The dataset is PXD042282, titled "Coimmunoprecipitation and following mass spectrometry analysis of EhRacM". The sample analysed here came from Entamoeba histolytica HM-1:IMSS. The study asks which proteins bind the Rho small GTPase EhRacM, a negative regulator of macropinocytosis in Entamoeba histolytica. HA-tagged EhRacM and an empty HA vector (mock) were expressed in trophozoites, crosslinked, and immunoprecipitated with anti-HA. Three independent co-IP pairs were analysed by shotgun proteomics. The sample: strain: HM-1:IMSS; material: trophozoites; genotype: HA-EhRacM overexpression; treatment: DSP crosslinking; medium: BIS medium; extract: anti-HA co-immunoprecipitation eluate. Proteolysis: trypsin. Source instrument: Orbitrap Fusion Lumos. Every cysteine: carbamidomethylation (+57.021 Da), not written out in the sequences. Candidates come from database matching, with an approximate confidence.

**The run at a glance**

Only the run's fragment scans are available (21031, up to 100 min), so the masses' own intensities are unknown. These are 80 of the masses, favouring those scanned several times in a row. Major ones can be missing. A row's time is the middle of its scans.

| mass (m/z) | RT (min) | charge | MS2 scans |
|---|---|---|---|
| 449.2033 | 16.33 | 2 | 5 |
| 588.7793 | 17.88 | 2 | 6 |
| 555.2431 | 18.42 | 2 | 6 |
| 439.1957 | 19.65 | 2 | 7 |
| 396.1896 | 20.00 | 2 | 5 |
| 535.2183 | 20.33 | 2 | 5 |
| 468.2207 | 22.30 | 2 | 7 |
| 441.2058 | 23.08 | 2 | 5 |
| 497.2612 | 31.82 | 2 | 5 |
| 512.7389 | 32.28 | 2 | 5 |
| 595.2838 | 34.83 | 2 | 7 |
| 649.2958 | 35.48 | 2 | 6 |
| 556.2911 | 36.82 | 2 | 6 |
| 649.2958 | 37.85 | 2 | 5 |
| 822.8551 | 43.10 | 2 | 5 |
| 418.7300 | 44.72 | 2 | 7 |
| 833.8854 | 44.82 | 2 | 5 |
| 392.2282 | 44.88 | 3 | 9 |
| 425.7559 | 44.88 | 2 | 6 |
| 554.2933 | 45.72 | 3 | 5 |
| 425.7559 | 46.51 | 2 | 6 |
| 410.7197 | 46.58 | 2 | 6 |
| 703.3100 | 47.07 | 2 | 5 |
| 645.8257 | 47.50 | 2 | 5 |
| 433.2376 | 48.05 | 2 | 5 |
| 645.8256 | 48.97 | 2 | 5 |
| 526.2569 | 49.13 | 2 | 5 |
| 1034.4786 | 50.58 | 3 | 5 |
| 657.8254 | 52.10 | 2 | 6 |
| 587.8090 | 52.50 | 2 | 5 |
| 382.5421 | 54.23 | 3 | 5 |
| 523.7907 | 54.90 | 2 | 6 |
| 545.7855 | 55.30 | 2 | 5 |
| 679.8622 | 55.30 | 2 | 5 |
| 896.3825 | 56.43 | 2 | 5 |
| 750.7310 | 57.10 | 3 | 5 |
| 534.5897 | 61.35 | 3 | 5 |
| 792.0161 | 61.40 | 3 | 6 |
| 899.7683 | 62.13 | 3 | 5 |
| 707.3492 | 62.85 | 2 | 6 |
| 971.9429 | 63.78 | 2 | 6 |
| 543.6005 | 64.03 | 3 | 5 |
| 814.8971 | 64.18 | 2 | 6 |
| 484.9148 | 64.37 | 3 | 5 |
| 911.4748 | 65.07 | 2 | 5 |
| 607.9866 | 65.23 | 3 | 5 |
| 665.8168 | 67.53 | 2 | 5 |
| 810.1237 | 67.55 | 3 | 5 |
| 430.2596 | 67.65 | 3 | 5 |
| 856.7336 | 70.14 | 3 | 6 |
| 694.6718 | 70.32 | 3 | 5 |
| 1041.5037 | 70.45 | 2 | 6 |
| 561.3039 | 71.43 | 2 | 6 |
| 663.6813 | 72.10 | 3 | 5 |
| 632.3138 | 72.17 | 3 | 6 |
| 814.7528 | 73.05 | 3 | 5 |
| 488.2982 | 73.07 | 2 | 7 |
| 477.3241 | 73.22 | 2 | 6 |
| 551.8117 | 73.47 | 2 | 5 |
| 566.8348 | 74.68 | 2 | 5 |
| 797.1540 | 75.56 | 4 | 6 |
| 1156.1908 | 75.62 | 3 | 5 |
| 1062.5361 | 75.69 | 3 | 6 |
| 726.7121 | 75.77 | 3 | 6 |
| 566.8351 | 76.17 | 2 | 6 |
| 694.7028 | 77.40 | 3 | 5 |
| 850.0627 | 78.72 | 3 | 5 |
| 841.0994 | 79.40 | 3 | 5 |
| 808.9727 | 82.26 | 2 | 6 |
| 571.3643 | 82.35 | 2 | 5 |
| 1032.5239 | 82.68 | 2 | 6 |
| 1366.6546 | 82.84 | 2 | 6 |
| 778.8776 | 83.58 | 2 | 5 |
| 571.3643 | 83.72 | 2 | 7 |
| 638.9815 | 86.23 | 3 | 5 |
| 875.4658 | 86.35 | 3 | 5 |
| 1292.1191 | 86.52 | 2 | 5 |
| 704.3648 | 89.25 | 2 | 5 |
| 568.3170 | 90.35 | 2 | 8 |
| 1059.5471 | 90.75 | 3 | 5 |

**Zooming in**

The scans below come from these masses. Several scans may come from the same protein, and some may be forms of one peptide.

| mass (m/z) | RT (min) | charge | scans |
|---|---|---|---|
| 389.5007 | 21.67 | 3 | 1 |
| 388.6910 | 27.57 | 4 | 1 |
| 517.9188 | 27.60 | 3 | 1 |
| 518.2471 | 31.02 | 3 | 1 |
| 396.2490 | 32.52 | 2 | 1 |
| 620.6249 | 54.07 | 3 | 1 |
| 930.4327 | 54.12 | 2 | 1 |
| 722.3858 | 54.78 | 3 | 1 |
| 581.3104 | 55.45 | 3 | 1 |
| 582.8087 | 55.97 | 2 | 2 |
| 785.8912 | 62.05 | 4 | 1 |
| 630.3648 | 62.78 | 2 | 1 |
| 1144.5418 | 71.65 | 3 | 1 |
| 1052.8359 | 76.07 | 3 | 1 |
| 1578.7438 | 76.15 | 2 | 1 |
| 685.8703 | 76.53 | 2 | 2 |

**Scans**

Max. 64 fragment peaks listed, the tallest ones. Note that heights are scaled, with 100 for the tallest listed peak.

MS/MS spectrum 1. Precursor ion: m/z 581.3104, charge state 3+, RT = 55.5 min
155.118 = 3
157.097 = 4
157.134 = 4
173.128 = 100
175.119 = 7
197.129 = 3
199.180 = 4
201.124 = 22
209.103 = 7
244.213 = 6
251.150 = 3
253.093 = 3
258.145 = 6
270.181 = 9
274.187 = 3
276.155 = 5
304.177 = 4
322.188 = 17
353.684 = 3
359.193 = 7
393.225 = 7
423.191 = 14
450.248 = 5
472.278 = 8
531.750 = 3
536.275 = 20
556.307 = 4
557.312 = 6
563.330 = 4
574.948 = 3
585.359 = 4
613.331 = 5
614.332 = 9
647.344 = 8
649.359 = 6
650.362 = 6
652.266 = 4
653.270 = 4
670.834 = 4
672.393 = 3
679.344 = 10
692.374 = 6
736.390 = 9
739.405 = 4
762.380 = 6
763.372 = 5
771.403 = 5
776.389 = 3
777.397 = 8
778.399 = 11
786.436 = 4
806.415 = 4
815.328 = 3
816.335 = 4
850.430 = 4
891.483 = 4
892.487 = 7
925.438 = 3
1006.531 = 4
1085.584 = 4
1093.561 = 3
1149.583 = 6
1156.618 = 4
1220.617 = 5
Identified fragments:
- a2, 173.128
- b2, 201.124
- int. HA, 209.103
- int. IH, 251.150
- y2-H2O, 258.145
- y2, 276.155
- int. AIH, 322.188
- y3-CH4SO, 359.193
- int. AIHA, 393.225
- y3, 423.191
- y4-CH4SO, 472.278
- y4, 536.275
- y5-CH4SO, 585.359
- y12-CH4SO²⁺, 647.344
- y5, 649.359
- b7, 650.362
- y12-NH3²⁺, 670.834
- y6-CH4SO, 672.393
- y12²⁺, 679.344
- y6, 736.390
- y14-CH4SO²⁺, 739.405
- y14²⁺, 771.403
- y7-CH4SO, 786.436
- y7, 850.430
- b9, 892.487
- b10, 1006.531
- y10-CH4SO, 1085.584
- b11, 1093.561
- y10, 1149.583
- y11-CH4SO, 1156.618
- y11, 1220.617
Best hit: TVAIHAGLENSIIM[Oxidation]EK
Est. probability: 99%
Probable co-eluting peptide: DHAGVGDYYGPFDAQK [z=3] - b2 253.093, b7 652.266, y7 762.380, b8 815.328, y8 925.438

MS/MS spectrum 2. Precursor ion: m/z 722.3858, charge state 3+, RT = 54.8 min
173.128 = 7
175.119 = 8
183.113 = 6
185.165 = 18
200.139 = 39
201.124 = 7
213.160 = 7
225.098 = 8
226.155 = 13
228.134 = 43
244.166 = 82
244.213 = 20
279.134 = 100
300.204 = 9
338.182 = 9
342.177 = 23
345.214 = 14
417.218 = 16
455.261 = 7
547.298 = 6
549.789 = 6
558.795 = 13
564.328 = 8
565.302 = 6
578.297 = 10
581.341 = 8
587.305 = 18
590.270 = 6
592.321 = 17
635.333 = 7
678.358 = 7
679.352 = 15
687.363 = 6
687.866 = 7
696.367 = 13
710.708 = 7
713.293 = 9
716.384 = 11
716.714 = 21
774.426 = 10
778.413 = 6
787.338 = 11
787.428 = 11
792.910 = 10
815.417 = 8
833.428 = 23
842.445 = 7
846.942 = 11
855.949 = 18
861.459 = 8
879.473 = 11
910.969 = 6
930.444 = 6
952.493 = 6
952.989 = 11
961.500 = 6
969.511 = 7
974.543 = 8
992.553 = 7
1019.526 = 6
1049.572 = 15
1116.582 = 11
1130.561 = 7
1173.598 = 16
Identified fragments:
- int. SI-CO, 173.128
- int. SI-H2O, 183.113
- a2, 200.139
- int. SI, 201.124
- int. HS, 225.098
- y2-H2O, 226.155
- b2, 228.134
- y2, 244.166
- int. LHS, 338.182
- b3, 342.177
- y3, 345.214
- y7²⁺, 417.218
- b4, 455.261
- y10-H2O²⁺, 549.789
- y10²⁺, 558.795
- a5, 564.328
- b11-NH3²⁺, 565.302
- y11-H2O²⁺, 578.297
- y5, 581.341
- y11²⁺, 587.305
- b5, 592.321
- y12-NH3²⁺, 635.333
- y6-H2O, 678.358
- b6, 679.352
- y13²⁺, 687.363
- y13²⁺+i, 687.866
- y6, 696.367
- prec-H2O³⁺, 716.384
- prec-NH3³⁺, 716.714
- b7-H2O, 774.426
- y15-H2O²⁺, 778.413
- y15²⁺, 787.428
- b15²⁺, 792.910
- y7-H2O, 815.417
- y7, 833.428
- b16²⁺, 842.445
- y16-H2O²⁺, 846.942
- y16²⁺, 855.949
- b8-H2O, 861.459
- b8, 879.473
- b17²⁺, 910.969
- b18-H2O²⁺, 952.493
- b18-NH3²⁺, 952.989
- b18²⁺, 961.500
- y18²⁺, 969.511
- b9-H2O, 974.543
- b9, 992.553
- y9, 1019.526
- b10, 1049.572
- y10, 1116.582
- y11, 1173.598
Best hit: NLNLHSISLGPSVHDVHTPK
Est. probability: 99%

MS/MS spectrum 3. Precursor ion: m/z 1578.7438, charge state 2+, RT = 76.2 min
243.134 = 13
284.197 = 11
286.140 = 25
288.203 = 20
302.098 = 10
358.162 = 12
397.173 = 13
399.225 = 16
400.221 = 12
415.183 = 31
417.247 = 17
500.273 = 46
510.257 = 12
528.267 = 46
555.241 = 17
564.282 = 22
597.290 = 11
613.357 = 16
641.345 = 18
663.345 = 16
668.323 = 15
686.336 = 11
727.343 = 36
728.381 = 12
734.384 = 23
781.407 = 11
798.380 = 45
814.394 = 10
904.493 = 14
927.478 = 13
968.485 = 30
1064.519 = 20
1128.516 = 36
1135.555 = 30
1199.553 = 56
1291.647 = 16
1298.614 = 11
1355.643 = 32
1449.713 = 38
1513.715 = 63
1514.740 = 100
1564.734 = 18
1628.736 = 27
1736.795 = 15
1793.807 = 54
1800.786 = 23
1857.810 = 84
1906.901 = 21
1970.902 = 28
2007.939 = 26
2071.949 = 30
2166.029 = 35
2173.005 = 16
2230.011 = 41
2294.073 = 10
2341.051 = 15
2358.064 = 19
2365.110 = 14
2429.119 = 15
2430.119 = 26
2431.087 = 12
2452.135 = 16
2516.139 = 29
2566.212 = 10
Identified fragments:
- b2, 243.134
- int. GIL, 284.197
- int. DGI, 286.140
- y2, 288.203
- int. EDG, 302.098
- b3, 358.162
- b4-H2O, 397.173
- int. DGIL, 399.225
- y3-NH3, 400.221
- b4, 415.183
- y3, 417.247
- a5, 500.273
- b5-H2O, 510.257
- b5, 528.267
- y4, 564.282
- a6, 613.357
- b6, 641.345
- y5-CH4SO, 663.345
- y5, 727.343
- b7, 728.381
- y6-CH4SO, 734.384
- b8-H2O, 781.407
- y6, 798.380
- y8-CH4SO, 904.493
- b9, 927.478
- y8, 968.485
- y9-CH4SO, 1064.519
- y9, 1128.516
- y10-CH4SO, 1135.555
- y10, 1199.553
- y12-CH4SO, 1291.647
- y11, 1298.614
- y12, 1355.643
- y14-CH4SO, 1449.713
- y14, 1513.715
- y15-CH4SO, 1564.734
- y15, 1628.736
- y17-CH4SO, 1736.795
- y18-CH4SO, 1793.807
- y17, 1800.786
- y18, 1857.810
- y19-CH4SO, 1906.901
- y19, 1970.902
- y20-CH4SO, 2007.939
- y20, 2071.949
- y21, 2173.005
- y22, 2230.011
- y23-CH4SO, 2294.073
- y23-NH3, 2341.051
- y23, 2358.064
- y24-CH4SO, 2365.110
- y24, 2429.119
- b26, 2430.119
- y25-CH4SO, 2452.135
- y25, 2516.139
Best hit: LEDGILSAQGTTLGGDDGTGVACGLAYM[Oxidation]ELR
Est. probability: 99%

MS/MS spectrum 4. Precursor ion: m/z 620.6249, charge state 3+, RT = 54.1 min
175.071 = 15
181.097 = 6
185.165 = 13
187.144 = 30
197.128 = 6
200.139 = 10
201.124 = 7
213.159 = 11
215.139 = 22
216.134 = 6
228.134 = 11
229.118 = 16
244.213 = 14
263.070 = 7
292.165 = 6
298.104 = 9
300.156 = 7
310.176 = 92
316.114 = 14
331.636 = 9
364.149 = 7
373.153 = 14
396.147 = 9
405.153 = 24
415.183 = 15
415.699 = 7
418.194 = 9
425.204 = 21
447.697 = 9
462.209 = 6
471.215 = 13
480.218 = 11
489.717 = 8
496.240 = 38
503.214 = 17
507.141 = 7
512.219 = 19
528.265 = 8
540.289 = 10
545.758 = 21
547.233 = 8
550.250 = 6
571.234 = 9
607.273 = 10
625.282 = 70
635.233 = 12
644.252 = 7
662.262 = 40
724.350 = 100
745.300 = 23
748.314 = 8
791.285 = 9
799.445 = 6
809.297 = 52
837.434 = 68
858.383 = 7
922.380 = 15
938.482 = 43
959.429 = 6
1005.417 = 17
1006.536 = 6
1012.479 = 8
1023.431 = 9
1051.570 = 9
Identified fragments:
- b2, 175.071
- int. LV-CO, 185.165
- int. LT-CO, 187.144
- int. LT-H2O, 197.128
- int. VE-CO, 201.124
- int. LV, 213.159
- int. LT, 215.139
- int. SK, 216.134
- int. VE, 229.118
- int. DM[Oxidation], 263.070
- y2-H2O, 292.165
- int. EAD-H2O, 298.104
- int. VEA, 300.156
- y2, 310.176
- int. EAD, 316.114
- b6²⁺, 331.636
- b7-H2O²⁺, 396.147
- b7²⁺, 405.153
- int. VEAD, 415.183
- b4, 418.194
- y3, 425.204
- y4, 496.240
- b9-H2O²⁺, 503.214
- int. DEDM[Oxidation], 507.141
- b9²⁺, 512.219
- b5, 547.233
- y5-H2O, 607.273
- y5, 625.282
- b6-H2O, 644.252
- b6, 662.262
- y6, 724.350
- b7-CH4SO, 745.300
- b7-H2O, 791.285
- b7, 809.297
- y7, 837.434
- b8-CH4SO, 858.383
- b8, 922.380
- y8, 938.482
- b9-CH4SO, 959.429
- b9-H2O, 1005.417
- b9, 1023.431
- y9, 1051.570
Best hit: SSKDEDM[Oxidation]LTLVEADYK
Est. probability: 99%

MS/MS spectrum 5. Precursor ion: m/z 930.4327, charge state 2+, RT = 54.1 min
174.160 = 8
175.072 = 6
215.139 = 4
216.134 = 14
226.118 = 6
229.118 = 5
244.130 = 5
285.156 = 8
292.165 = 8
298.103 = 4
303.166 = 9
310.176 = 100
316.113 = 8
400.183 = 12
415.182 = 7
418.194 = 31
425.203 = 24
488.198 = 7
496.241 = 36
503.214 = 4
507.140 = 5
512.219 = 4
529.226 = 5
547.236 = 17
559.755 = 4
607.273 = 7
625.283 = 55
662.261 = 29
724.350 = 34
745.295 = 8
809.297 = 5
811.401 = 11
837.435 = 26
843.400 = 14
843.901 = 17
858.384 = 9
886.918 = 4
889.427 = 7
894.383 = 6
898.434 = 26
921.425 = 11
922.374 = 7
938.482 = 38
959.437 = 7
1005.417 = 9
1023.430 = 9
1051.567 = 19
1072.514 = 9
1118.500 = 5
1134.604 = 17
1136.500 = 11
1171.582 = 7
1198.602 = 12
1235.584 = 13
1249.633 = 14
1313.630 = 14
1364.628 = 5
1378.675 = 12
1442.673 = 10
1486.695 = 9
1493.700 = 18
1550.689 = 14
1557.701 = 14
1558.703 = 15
Same neutral mass as scan 4, at another charge and at about the same time. Recurring here: that scan's y2, y3, y4, y5, y6, y7, y8 and y9.
Identified fragments:
- b2, 175.072
- int. LT, 215.139
- int. SK, 216.134
- int. VE, 229.118
- int. KD, 244.130
- b3-H2O, 285.156
- y2-H2O, 292.165
- int. EAD-H2O, 298.103
- b3, 303.166
- y2, 310.176
- int. EAD, 316.113
- b4-H2O, 400.183
- int. VEAD, 415.182
- b4, 418.194
- y3, 425.203
- int. KDED, 488.198
- y4, 496.241
- b9-H2O²⁺, 503.214
- int. DEDM[Oxidation], 507.140
- b9²⁺, 512.219
- b5-H2O, 529.226
- b5, 547.236
- b10-H2O²⁺, 559.755
- y5-H2O, 607.273
- y5, 625.283
- b6, 662.261
- y6, 724.350
- b7-CH4SO, 745.295
- b7, 809.297
- y14-CH4SO²⁺, 811.401
- y7, 837.435
- y14²⁺, 843.400
- y14²⁺+i, 843.901
- b8-CH4SO, 858.384
- y15²⁺, 886.918
- a8, 894.383
- prec-CH4SO²⁺, 898.434
- prec-H2O²⁺, 921.425
- b8, 922.374
- y8, 938.482
- b9-CH4SO, 959.437
- b9-H2O, 1005.417
- b9, 1023.430
- y9, 1051.567
- b10-CH4SO, 1072.514
- b10-H2O, 1118.500
- y10-CH4SO, 1134.604
- b11-CH4SO, 1171.582
- y10, 1198.602
- b11, 1235.584
- y11-CH4SO, 1249.633
- y11, 1313.630
- b12, 1364.628
- y12-CH4SO, 1378.675
- y12, 1442.673
- b14-CH4SO, 1486.695
- y13-CH4SO, 1493.700
- b14, 1550.689
- y13, 1557.701
- y13+i, 1558.703
Best hit: SSKDEDM[Oxidation]LTLVEADYK
Est. probability: 99%

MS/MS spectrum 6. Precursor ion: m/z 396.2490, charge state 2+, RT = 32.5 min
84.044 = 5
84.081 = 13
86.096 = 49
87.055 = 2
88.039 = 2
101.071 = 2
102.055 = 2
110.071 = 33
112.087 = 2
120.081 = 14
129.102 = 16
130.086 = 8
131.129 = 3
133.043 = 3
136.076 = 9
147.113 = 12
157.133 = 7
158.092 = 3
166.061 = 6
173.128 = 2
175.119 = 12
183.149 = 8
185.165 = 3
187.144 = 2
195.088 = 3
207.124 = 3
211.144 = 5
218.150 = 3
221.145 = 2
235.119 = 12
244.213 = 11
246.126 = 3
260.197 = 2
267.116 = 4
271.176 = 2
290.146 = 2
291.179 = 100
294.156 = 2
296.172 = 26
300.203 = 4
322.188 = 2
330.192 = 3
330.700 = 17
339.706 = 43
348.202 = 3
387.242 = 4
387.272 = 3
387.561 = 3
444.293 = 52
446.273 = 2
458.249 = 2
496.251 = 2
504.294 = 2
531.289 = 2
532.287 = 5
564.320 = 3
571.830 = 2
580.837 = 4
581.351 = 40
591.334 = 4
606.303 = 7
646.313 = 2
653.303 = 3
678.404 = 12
Identified fragments:
- L/I immonium, 86.096
- H immonium, 110.071
- R-NH3 immonium, 112.087
- y1-NH3, 158.092
- y1, 175.119
- a2, 183.149
- int. HG, 195.088
- int. PH-CO, 207.124
- b2, 211.144
- int. PH, 235.119
- y2-NH3, 271.176
- y5²⁺, 291.179
- int. HGV, 294.156
- b3-H2O, 330.192
- y6²⁺, 339.706
- b3, 348.202
- prec-H2O²⁺, 387.242
- y3, 387.272
- y4, 444.293
- b5, 504.294
- y5-NH3, 564.320
- y5, 581.351
- y6, 678.404
Best hit: LPHGVLR
Est. probability: 99%

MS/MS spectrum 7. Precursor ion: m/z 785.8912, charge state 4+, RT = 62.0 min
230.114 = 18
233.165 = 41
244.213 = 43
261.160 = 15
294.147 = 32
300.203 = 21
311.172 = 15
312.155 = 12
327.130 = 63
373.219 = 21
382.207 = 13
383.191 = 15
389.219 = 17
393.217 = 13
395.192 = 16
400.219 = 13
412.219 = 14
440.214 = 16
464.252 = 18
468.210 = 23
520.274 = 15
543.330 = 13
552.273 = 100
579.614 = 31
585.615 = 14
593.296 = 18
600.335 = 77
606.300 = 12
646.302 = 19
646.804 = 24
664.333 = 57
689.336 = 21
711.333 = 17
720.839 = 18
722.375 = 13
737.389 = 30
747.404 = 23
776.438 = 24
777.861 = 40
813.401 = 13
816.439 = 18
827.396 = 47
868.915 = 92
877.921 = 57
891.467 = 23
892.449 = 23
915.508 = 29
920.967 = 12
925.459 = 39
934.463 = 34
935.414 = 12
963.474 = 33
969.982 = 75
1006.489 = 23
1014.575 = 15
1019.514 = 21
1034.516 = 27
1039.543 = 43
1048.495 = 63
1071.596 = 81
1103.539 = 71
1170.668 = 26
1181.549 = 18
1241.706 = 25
Identified fragments:
- y2, 294.147
- int. VPN, 311.172
- int. PND, 327.130
- int. AVPN, 382.207
- y3, 393.217
- int. PNDI, 440.214
- y4, 464.252
- b9²⁺, 468.210
- y10-CH4SO²⁺, 520.274
- y10²⁺, 552.273
- b17³⁺, 585.615
- y5, 593.296
- y6-CH4SO, 600.335
- int. PSHANV, 606.300
- y6, 664.333
- b14²⁺, 720.839
- b15²⁺, 777.861
- b16²⁺, 827.396
- b17-H2O²⁺, 868.915
- b17²⁺, 877.921
- y8, 892.449
- b18-H2O²⁺, 925.459
- b18²⁺, 934.463
- b9, 935.414
- b19²⁺, 969.982
- y9, 1006.489
- b20²⁺, 1019.514
- y10-CH4SO, 1039.543
- b10, 1048.495
- y10, 1103.539
Best hit: FEAGHAHNAIPSHANVTIAVPNDIAEAVM[Oxidation]K
Est. probability: 90%

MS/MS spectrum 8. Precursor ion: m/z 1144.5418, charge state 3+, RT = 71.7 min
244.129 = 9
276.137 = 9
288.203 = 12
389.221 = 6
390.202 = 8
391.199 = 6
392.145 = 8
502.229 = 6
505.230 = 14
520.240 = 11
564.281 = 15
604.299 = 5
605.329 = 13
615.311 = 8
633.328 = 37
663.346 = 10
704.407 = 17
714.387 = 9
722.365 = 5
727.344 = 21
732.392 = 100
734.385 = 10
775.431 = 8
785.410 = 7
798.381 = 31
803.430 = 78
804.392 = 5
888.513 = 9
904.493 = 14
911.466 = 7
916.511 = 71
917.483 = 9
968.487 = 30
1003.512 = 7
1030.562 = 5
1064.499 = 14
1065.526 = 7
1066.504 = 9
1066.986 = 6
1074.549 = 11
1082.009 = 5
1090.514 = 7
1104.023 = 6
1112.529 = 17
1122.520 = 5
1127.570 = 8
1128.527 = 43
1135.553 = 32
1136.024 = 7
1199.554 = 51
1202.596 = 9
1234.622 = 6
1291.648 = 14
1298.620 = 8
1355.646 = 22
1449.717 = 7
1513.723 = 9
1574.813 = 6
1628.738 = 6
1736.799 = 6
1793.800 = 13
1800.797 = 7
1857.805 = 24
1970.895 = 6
Against scan 3, the neutral mass is about 275.13 Da heavier. The peaks in common include scan 3's y10, y11, y12, y14, y15, y17, y18 and y19. Shifted by that mass: that scan's b7 to 1003.512 (b9 here).
Identified fragments:
- b2, 276.137
- y2, 288.203
- b3, 389.221
- y4, 564.281
- y5-CH4SO, 663.346
- b14-H2O²⁺, 722.365
- y5, 727.344
- y6-CH4SO, 734.385
- y6, 798.381
- y8-CH4SO, 904.493
- y7, 911.466
- y8, 968.487
- b9, 1003.512
- b10, 1074.549
- y9, 1128.527
- y10-CH4SO, 1135.553
- y10, 1199.554
- y11-CH4SO, 1234.622
- y12-CH4SO, 1291.648
- y11, 1298.620
- y12, 1355.646
- y14-CH4SO, 1449.717
- y14, 1513.723
- b15, 1574.813
- y15, 1628.738
- y17-CH4SO, 1736.799
- y18-CH4SO, 1793.800
- y17, 1800.797
- y18, 1857.805
- y19, 1970.895
Best hit: M[Oxidation]KLEDGILSAQGTTLGGDDGTGVACGLAYM[Oxidation]ELR
Est. probability: 99%

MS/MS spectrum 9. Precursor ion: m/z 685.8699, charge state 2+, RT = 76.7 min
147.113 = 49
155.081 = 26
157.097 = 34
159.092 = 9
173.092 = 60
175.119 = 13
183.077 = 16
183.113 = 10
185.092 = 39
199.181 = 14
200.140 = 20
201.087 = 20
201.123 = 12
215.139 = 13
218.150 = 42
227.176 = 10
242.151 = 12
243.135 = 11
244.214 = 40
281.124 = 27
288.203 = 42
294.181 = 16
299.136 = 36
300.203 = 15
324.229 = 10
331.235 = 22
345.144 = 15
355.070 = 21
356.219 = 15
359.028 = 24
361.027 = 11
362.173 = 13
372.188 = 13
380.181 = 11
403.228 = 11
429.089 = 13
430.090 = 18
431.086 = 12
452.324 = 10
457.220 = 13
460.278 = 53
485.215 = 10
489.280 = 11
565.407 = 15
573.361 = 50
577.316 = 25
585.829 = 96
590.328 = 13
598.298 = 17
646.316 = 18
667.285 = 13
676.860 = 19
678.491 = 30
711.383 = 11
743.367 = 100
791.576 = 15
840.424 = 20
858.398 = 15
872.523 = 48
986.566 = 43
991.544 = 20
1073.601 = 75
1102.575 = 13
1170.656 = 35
Identified fragments:
- y1, 147.113
- int. PS-CO, 157.097
- W immonium, 159.092
- a2, 173.092
- b2-H2O, 183.077
- int. PS, 185.092
- int. LI-CO, 199.181
- y2-H2O, 200.140
- b2, 201.087
- y2-NH3, 201.123
- int. IE-CO, 215.139
- y2, 218.150
- int. LI, 227.176
- int. IE, 243.135
- int. PSN-H2O, 281.124
- int. PSN, 299.136
- y3, 331.235
- int. LIE, 356.219
- y4, 460.278
- int. PSNW, 485.215
- y5, 573.361
- y10-NH3²⁺, 577.316
- y10²⁺, 585.829
- int. PSNWL, 598.298
- b6-H2O, 667.285
- prec-H2O²⁺, 676.860
- int. PSNWLI, 711.383
- y7, 872.523
- y8, 986.566
- y9, 1073.601
- y10, 1170.656
Best hit: EAPSNWLIEIAK
Est. probability: 99%

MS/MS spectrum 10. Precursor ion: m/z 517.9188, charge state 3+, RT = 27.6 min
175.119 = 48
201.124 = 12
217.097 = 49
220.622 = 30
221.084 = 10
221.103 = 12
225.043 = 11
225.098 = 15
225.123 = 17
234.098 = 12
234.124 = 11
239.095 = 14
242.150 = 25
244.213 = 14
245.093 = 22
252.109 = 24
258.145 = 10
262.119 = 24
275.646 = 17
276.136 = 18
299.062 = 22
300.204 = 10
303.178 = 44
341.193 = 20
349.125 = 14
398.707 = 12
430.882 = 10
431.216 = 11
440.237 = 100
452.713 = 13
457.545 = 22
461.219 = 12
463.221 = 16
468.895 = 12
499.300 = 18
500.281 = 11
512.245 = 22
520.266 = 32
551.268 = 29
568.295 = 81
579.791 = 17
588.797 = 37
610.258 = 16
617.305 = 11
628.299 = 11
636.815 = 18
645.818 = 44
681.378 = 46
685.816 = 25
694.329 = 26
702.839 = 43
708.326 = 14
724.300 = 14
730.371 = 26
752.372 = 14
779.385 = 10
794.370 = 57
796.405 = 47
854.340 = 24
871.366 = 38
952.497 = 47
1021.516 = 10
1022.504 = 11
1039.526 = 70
Identified fragments:
- y1, 175.119
- y3²⁺, 220.622
- int. HS, 225.098
- a2, 234.124
- int. IQ, 242.150
- b2-NH3, 245.093
- int. GGH, 252.109
- b2, 262.119
- y4-NH3²⁺, 276.136
- y2, 303.178
- y5²⁺, 341.193
- y6²⁺, 398.707
- y12³⁺, 430.882
- y12³⁺+i, 431.216
- y3, 440.237
- y13³⁺, 468.895
- prec-NH3³⁺, 512.245
- y9²⁺, 520.266
- y4-NH3, 551.268
- y4, 568.295
- y10-H2O²⁺, 579.791
- y10²⁺, 588.797
- y11²⁺, 617.305
- y12-H2O²⁺, 636.815
- y12²⁺, 645.818
- y5, 681.378
- y13-NH3²⁺, 694.329
- y13²⁺, 702.839
- y6-NH3, 779.385
- y6, 796.405
- b9-NH3, 854.340
- b9, 871.366
- y8, 952.497
- y9-H2O, 1021.516
- y9-NH3, 1022.504
- y9, 1039.526
Best hit: FNGGHSGVDIQHQR
Est. probability: 99%

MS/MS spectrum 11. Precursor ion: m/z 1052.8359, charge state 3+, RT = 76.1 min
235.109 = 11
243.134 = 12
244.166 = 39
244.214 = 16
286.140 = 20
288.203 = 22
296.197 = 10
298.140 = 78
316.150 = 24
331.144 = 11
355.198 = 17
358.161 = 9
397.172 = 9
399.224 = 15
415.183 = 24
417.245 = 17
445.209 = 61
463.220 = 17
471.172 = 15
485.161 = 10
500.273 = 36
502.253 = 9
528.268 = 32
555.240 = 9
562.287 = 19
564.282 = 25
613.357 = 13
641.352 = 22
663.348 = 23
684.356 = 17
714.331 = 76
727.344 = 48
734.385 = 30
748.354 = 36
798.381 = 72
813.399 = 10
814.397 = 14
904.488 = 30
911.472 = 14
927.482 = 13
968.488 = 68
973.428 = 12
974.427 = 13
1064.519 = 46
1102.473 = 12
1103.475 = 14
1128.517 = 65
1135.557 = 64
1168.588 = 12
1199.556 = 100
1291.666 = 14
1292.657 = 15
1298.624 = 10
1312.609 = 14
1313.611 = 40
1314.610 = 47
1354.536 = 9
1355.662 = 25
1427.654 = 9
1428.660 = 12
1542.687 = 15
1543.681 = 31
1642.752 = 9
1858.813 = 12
The same neutral mass as scan 3, in a different charge state and at about the same time. Shared peaks include that scan's y3, y4, y5, y6, y8, y9, y10 and y11.
Identified fragments:
- b2, 243.134
- int. DGI, 286.140
- y2, 288.203
- int. VAC, 331.144
- b3, 358.161
- b4-H2O, 397.172
- int. DGIL, 399.224
- b4, 415.183
- y3, 417.245
- a5, 500.273
- b5, 528.268
- y4, 564.282
- a6, 613.357
- b6, 641.352
- y5-CH4SO, 663.348
- y5, 727.344
- y6-CH4SO, 734.385
- y14-H2O²⁺, 748.354
- y6, 798.381
- y8-CH4SO, 904.488
- y7, 911.472
- b9, 927.482
- y8, 968.488
- y9-CH4SO, 1064.519
- y9, 1128.517
- y10-CH4SO, 1135.557
- b12-H2O, 1168.588
- y10, 1199.556
- y11, 1298.624
Best hit: LEDGILSAQGTTLGGDDGTGVACGLAYM[Oxidation]ELR
Est. probability: 99%

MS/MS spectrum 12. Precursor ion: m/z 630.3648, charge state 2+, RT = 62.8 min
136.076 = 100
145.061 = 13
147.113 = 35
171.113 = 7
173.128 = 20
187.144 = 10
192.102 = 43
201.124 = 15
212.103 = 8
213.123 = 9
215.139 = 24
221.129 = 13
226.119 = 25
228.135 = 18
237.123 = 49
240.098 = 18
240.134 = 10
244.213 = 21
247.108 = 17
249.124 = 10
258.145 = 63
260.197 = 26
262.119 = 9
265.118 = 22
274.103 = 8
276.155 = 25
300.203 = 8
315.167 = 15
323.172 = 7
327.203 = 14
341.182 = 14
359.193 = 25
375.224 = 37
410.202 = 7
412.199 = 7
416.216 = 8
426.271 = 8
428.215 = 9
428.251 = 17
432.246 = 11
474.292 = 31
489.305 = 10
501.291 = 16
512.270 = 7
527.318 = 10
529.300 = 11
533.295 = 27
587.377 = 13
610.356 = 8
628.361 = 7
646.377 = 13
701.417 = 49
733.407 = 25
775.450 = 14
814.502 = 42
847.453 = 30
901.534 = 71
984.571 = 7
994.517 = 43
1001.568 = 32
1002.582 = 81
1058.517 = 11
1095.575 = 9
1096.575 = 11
Identified fragments:
- b2, 145.061
- y1, 147.113
- b3-H2O, 240.134
- b3, 258.145
- y2, 276.155
- int. SIN, 315.167
- int. NIV, 327.203
- b4-H2O, 341.182
- b4, 359.193
- y3, 375.224
- int. TSIN, 416.216
- int. NIVV, 426.271
- b5-H2O, 428.215
- int. SINI, 428.251
- y4, 474.292
- y5, 587.377
- y6, 701.417
- y7, 814.502
- y8, 901.534
- b10, 984.571
- y9, 1002.582
Best hit: SGLTSINIVVEK
Est. probability: 99%
Probable co-eluting peptide: YTFNSITGDLK [z=2] - y2 260.197, b2 265.118, y4 432.246, y5 533.295, y6 646.377, y7 733.407, y8 847.453, y9 994.517

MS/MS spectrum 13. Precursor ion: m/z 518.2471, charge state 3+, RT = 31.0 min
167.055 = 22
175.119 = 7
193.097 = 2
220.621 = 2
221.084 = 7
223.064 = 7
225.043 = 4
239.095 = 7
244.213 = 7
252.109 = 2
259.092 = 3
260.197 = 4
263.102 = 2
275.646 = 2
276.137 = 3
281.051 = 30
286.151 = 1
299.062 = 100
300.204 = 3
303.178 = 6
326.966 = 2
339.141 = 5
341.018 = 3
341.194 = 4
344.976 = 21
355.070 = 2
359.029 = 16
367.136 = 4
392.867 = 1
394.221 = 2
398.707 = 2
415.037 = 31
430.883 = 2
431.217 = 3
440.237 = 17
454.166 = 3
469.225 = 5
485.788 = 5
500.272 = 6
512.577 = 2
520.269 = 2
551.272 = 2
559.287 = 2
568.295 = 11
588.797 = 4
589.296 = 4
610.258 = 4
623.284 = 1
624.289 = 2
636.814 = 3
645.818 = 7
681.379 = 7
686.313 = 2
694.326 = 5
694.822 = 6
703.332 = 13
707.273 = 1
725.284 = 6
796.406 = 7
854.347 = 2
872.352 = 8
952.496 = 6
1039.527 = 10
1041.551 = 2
Compared with scan 10, the neutral mass is about 0.98 Da heavier. Recurring here: that scan's y6, y6²⁺, y8, y9, y9²⁺, y10²⁺, y12²⁺ and y12³⁺. Moved by the same mass, divided by the ion's charge: scan 10's b2 to 263.102, b9 to 872.352, y13²⁺ to 703.332, y13³⁺ to 469.225.
Identified fragments:
- y1, 175.119
- y3²⁺, 220.621
- int. GGH, 252.109
- b2, 263.102
- y4-NH3²⁺, 276.137
- y2-NH3, 286.151
- y2, 303.178
- int. GGHS, 339.141
- y5²⁺, 341.194
- int. N[Deamidated]GGH, 367.136
- y6²⁺, 398.707
- y12³⁺, 430.883
- y12³⁺+i, 431.217
- y3, 440.237
- y13³⁺, 469.225
- y9²⁺, 520.269
- y4-NH3, 551.272
- y4, 568.295
- y10²⁺, 588.797
- y10²⁺+i, 589.296
- y12-H2O²⁺, 636.814
- y12²⁺, 645.818
- y5, 681.379
- y13-H2O²⁺, 694.326
- y13-NH3²⁺, 694.822
- y13²⁺, 703.332
- y6, 796.406
- b9-H2O, 854.347
- b9, 872.352
- y8, 952.496
- y9, 1039.527
Best hit: FN[Deamidated]GGHSGVDIQHQR
Est. probability: 99%

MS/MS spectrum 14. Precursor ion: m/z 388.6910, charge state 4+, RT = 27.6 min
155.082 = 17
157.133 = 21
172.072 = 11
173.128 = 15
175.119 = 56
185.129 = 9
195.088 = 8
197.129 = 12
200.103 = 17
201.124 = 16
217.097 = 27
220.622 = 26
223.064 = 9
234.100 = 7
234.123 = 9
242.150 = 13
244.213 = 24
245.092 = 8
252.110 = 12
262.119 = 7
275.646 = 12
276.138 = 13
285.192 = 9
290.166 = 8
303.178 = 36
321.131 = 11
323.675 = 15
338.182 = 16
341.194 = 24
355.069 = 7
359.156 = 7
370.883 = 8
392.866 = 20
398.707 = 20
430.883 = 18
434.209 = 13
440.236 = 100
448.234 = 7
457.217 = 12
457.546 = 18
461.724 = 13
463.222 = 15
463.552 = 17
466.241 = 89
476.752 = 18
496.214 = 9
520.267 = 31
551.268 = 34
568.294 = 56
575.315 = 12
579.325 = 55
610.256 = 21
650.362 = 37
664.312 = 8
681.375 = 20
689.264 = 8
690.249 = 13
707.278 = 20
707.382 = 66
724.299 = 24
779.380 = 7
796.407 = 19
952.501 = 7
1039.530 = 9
The same neutral mass as scan 10, in a different charge state and at about the same time. The peaks in common include scan 10's y5, y5²⁺, y6, y6²⁺, y8, y9, y9²⁺ and y12³⁺.
Identified fragments:
- int. NG, 172.072
- y1, 175.119
- int. GH, 195.088
- y3²⁺, 220.622
- a2, 234.123
- int. IQ, 242.150
- b2-NH3, 245.092
- int. GGH, 252.110
- b2, 262.119
- y4-NH3²⁺, 276.138
- y2, 303.178
- y5²⁺, 341.194
- int. SGVD, 359.156
- y10³⁺, 392.866
- y6²⁺, 398.707
- y12³⁺, 430.883
- y3, 440.236
- y8²⁺, 476.752
- y9²⁺, 520.267
- y4-NH3, 551.268
- y4, 568.294
- y5, 681.375
- y6-NH3, 779.380
- y6, 796.407
- y8, 952.501
- y9, 1039.530
Best hit: FNGGHSGVDIQHQR
Est. probability: 99%

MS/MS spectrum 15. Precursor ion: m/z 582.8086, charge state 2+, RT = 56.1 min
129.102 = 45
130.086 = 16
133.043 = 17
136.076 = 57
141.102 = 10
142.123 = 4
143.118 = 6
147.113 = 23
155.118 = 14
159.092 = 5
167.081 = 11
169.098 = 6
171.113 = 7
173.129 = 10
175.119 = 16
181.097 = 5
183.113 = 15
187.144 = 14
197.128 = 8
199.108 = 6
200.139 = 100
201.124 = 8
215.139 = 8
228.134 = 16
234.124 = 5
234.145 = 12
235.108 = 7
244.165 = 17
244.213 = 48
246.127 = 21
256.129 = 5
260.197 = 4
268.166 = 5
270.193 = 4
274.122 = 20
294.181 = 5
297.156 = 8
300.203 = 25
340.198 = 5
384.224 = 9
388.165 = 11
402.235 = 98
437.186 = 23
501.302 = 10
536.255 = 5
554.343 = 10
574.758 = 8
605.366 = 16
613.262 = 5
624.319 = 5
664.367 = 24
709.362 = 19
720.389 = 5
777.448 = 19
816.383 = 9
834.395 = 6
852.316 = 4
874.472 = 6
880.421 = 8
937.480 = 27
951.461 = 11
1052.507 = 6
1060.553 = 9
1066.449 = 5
Identified fragments:
- y1-H2O, 129.102
- y1-NH3, 130.086
- C(cam) immonium, 133.043
- Y immonium, 136.076
- int. PA-CO, 141.102
- y1, 147.113
- int. PA, 169.098
- int. VP, 197.128
- a2, 200.139
- b2, 228.134
- y2, 234.145
- int. IC-CO, 246.127
- int. PAS, 256.129
- int. VPA, 268.166
- int. IC, 274.122
- y4-H2O, 384.224
- b3, 388.165
- y4, 402.235
- int. CIY, 437.186
- y5, 501.302
- int. CIYV, 536.255
- y6, 664.367
- y7, 777.448
- y8, 937.480
Best hit: NICIYVPASK
Est. probability: 99%

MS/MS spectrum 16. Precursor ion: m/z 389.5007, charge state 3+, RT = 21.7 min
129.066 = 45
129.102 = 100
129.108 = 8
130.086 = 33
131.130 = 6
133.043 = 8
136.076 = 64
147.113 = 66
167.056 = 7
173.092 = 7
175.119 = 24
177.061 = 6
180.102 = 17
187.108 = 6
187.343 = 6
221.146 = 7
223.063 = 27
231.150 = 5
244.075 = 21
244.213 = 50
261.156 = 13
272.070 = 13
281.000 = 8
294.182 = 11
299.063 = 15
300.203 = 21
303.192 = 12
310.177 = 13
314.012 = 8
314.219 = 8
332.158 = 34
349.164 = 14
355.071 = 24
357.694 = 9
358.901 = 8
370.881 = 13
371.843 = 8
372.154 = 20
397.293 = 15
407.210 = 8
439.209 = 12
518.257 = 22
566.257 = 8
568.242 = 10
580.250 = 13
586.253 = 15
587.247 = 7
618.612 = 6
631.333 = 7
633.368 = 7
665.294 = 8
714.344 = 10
Identified fragments:
- y1-H2O, 129.102
- y1-NH3, 130.086
- C(cam) immonium, 133.043
- Y immonium, 136.076
- y1, 147.113
- b2-H2O, 272.070
- y2, 310.177
- y5-NH3²⁺, 349.164
- y6-CH4SO²⁺, 407.210
- y6²⁺, 439.209
- y4-H2O, 568.242
- y4, 586.253
- y5, 714.344
Best hit: ECYKEM[Oxidation]YK
Est. probability: 99%

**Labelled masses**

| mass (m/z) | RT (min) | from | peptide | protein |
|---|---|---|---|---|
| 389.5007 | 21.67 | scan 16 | ECYKEM[Oxidation]YK | Aminoacyl-histidine dipeptidase, putative (C4M4H1) |
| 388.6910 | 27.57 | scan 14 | FNGGHSGVDIQHQR | Aminoacyl-histidine dipeptidase, putative (C4M4H1) |
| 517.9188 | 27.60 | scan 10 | FNGGHSGVDIQHQR | Aminoacyl-histidine dipeptidase, putative (C4M4H1) |
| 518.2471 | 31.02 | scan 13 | FN[Deamidated]GGHSGVDIQHQR | Aminoacyl-histidine dipeptidase, putative (C4M4H1) |
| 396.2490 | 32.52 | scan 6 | LPHGVLR | Aminoacyl-histidine dipeptidase, putative (C4M4H1) |
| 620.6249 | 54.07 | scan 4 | SSKDEDM[Oxidation]LTLVEADYK | Aminoacyl-histidine dipeptidase, putative (C4M4H1) |
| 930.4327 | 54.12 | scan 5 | SSKDEDM[Oxidation]LTLVEADYK | Aminoacyl-histidine dipeptidase, putative (C4M4H1) |
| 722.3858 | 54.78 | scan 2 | NLNLHSISLGPSVHDVHTPK | Aminoacyl-histidine dipeptidase, putative (C4M4H1) |
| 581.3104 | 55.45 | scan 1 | TVAIHAGLENSIIM[Oxidation]EK | Aminoacyl-histidine dipeptidase, putative (C4M4H1) |
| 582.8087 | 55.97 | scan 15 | NICIYVPASK | Aminoacyl-histidine dipeptidase, putative (C4M4H1) |
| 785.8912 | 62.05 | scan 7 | FEAGHAHNAIPSHANVTIAVPNDIAEAVM[Oxidation]K | Aminoacyl-histidine dipeptidase, putative (C4M4H1) |
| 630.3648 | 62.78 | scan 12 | SGLTSINIVVEK | Aminoacyl-histidine dipeptidase, putative (C4M4H1) |
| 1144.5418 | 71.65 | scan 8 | M[Oxidation]KLEDGILSAQGTTLGGDDGTGVACGLAYM[Oxidation]ELR | Aminoacyl-histidine dipeptidase, putative (C4M4H1) |
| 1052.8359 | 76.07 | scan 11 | LEDGILSAQGTTLGGDDGTGVACGLAYM[Oxidation]ELR | Aminoacyl-histidine dipeptidase, putative (C4M4H1) |
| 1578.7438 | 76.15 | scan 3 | LEDGILSAQGTTLGGDDGTGVACGLAYM[Oxidation]ELR | Aminoacyl-histidine dipeptidase, putative (C4M4H1) |
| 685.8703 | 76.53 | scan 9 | EAPSNWLIEIAK | Aminoacyl-histidine dipeptidase, putative (C4M4H1) |

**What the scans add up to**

- Scans 1, 2, 3, 4, 5, 6, 7, 8, 9, 10, 11, 12, 13, 14, 15 and 16: 12 peptides of Aminoacyl-histidine dipeptidase, putative (EHI_042170, C4M4H1). These scans cover residues 49-60, 73-82, 117-149, 222-247, 277-306, 358-364, 397-412, 445-452, 457-472 and 475-494 of its 516 residues.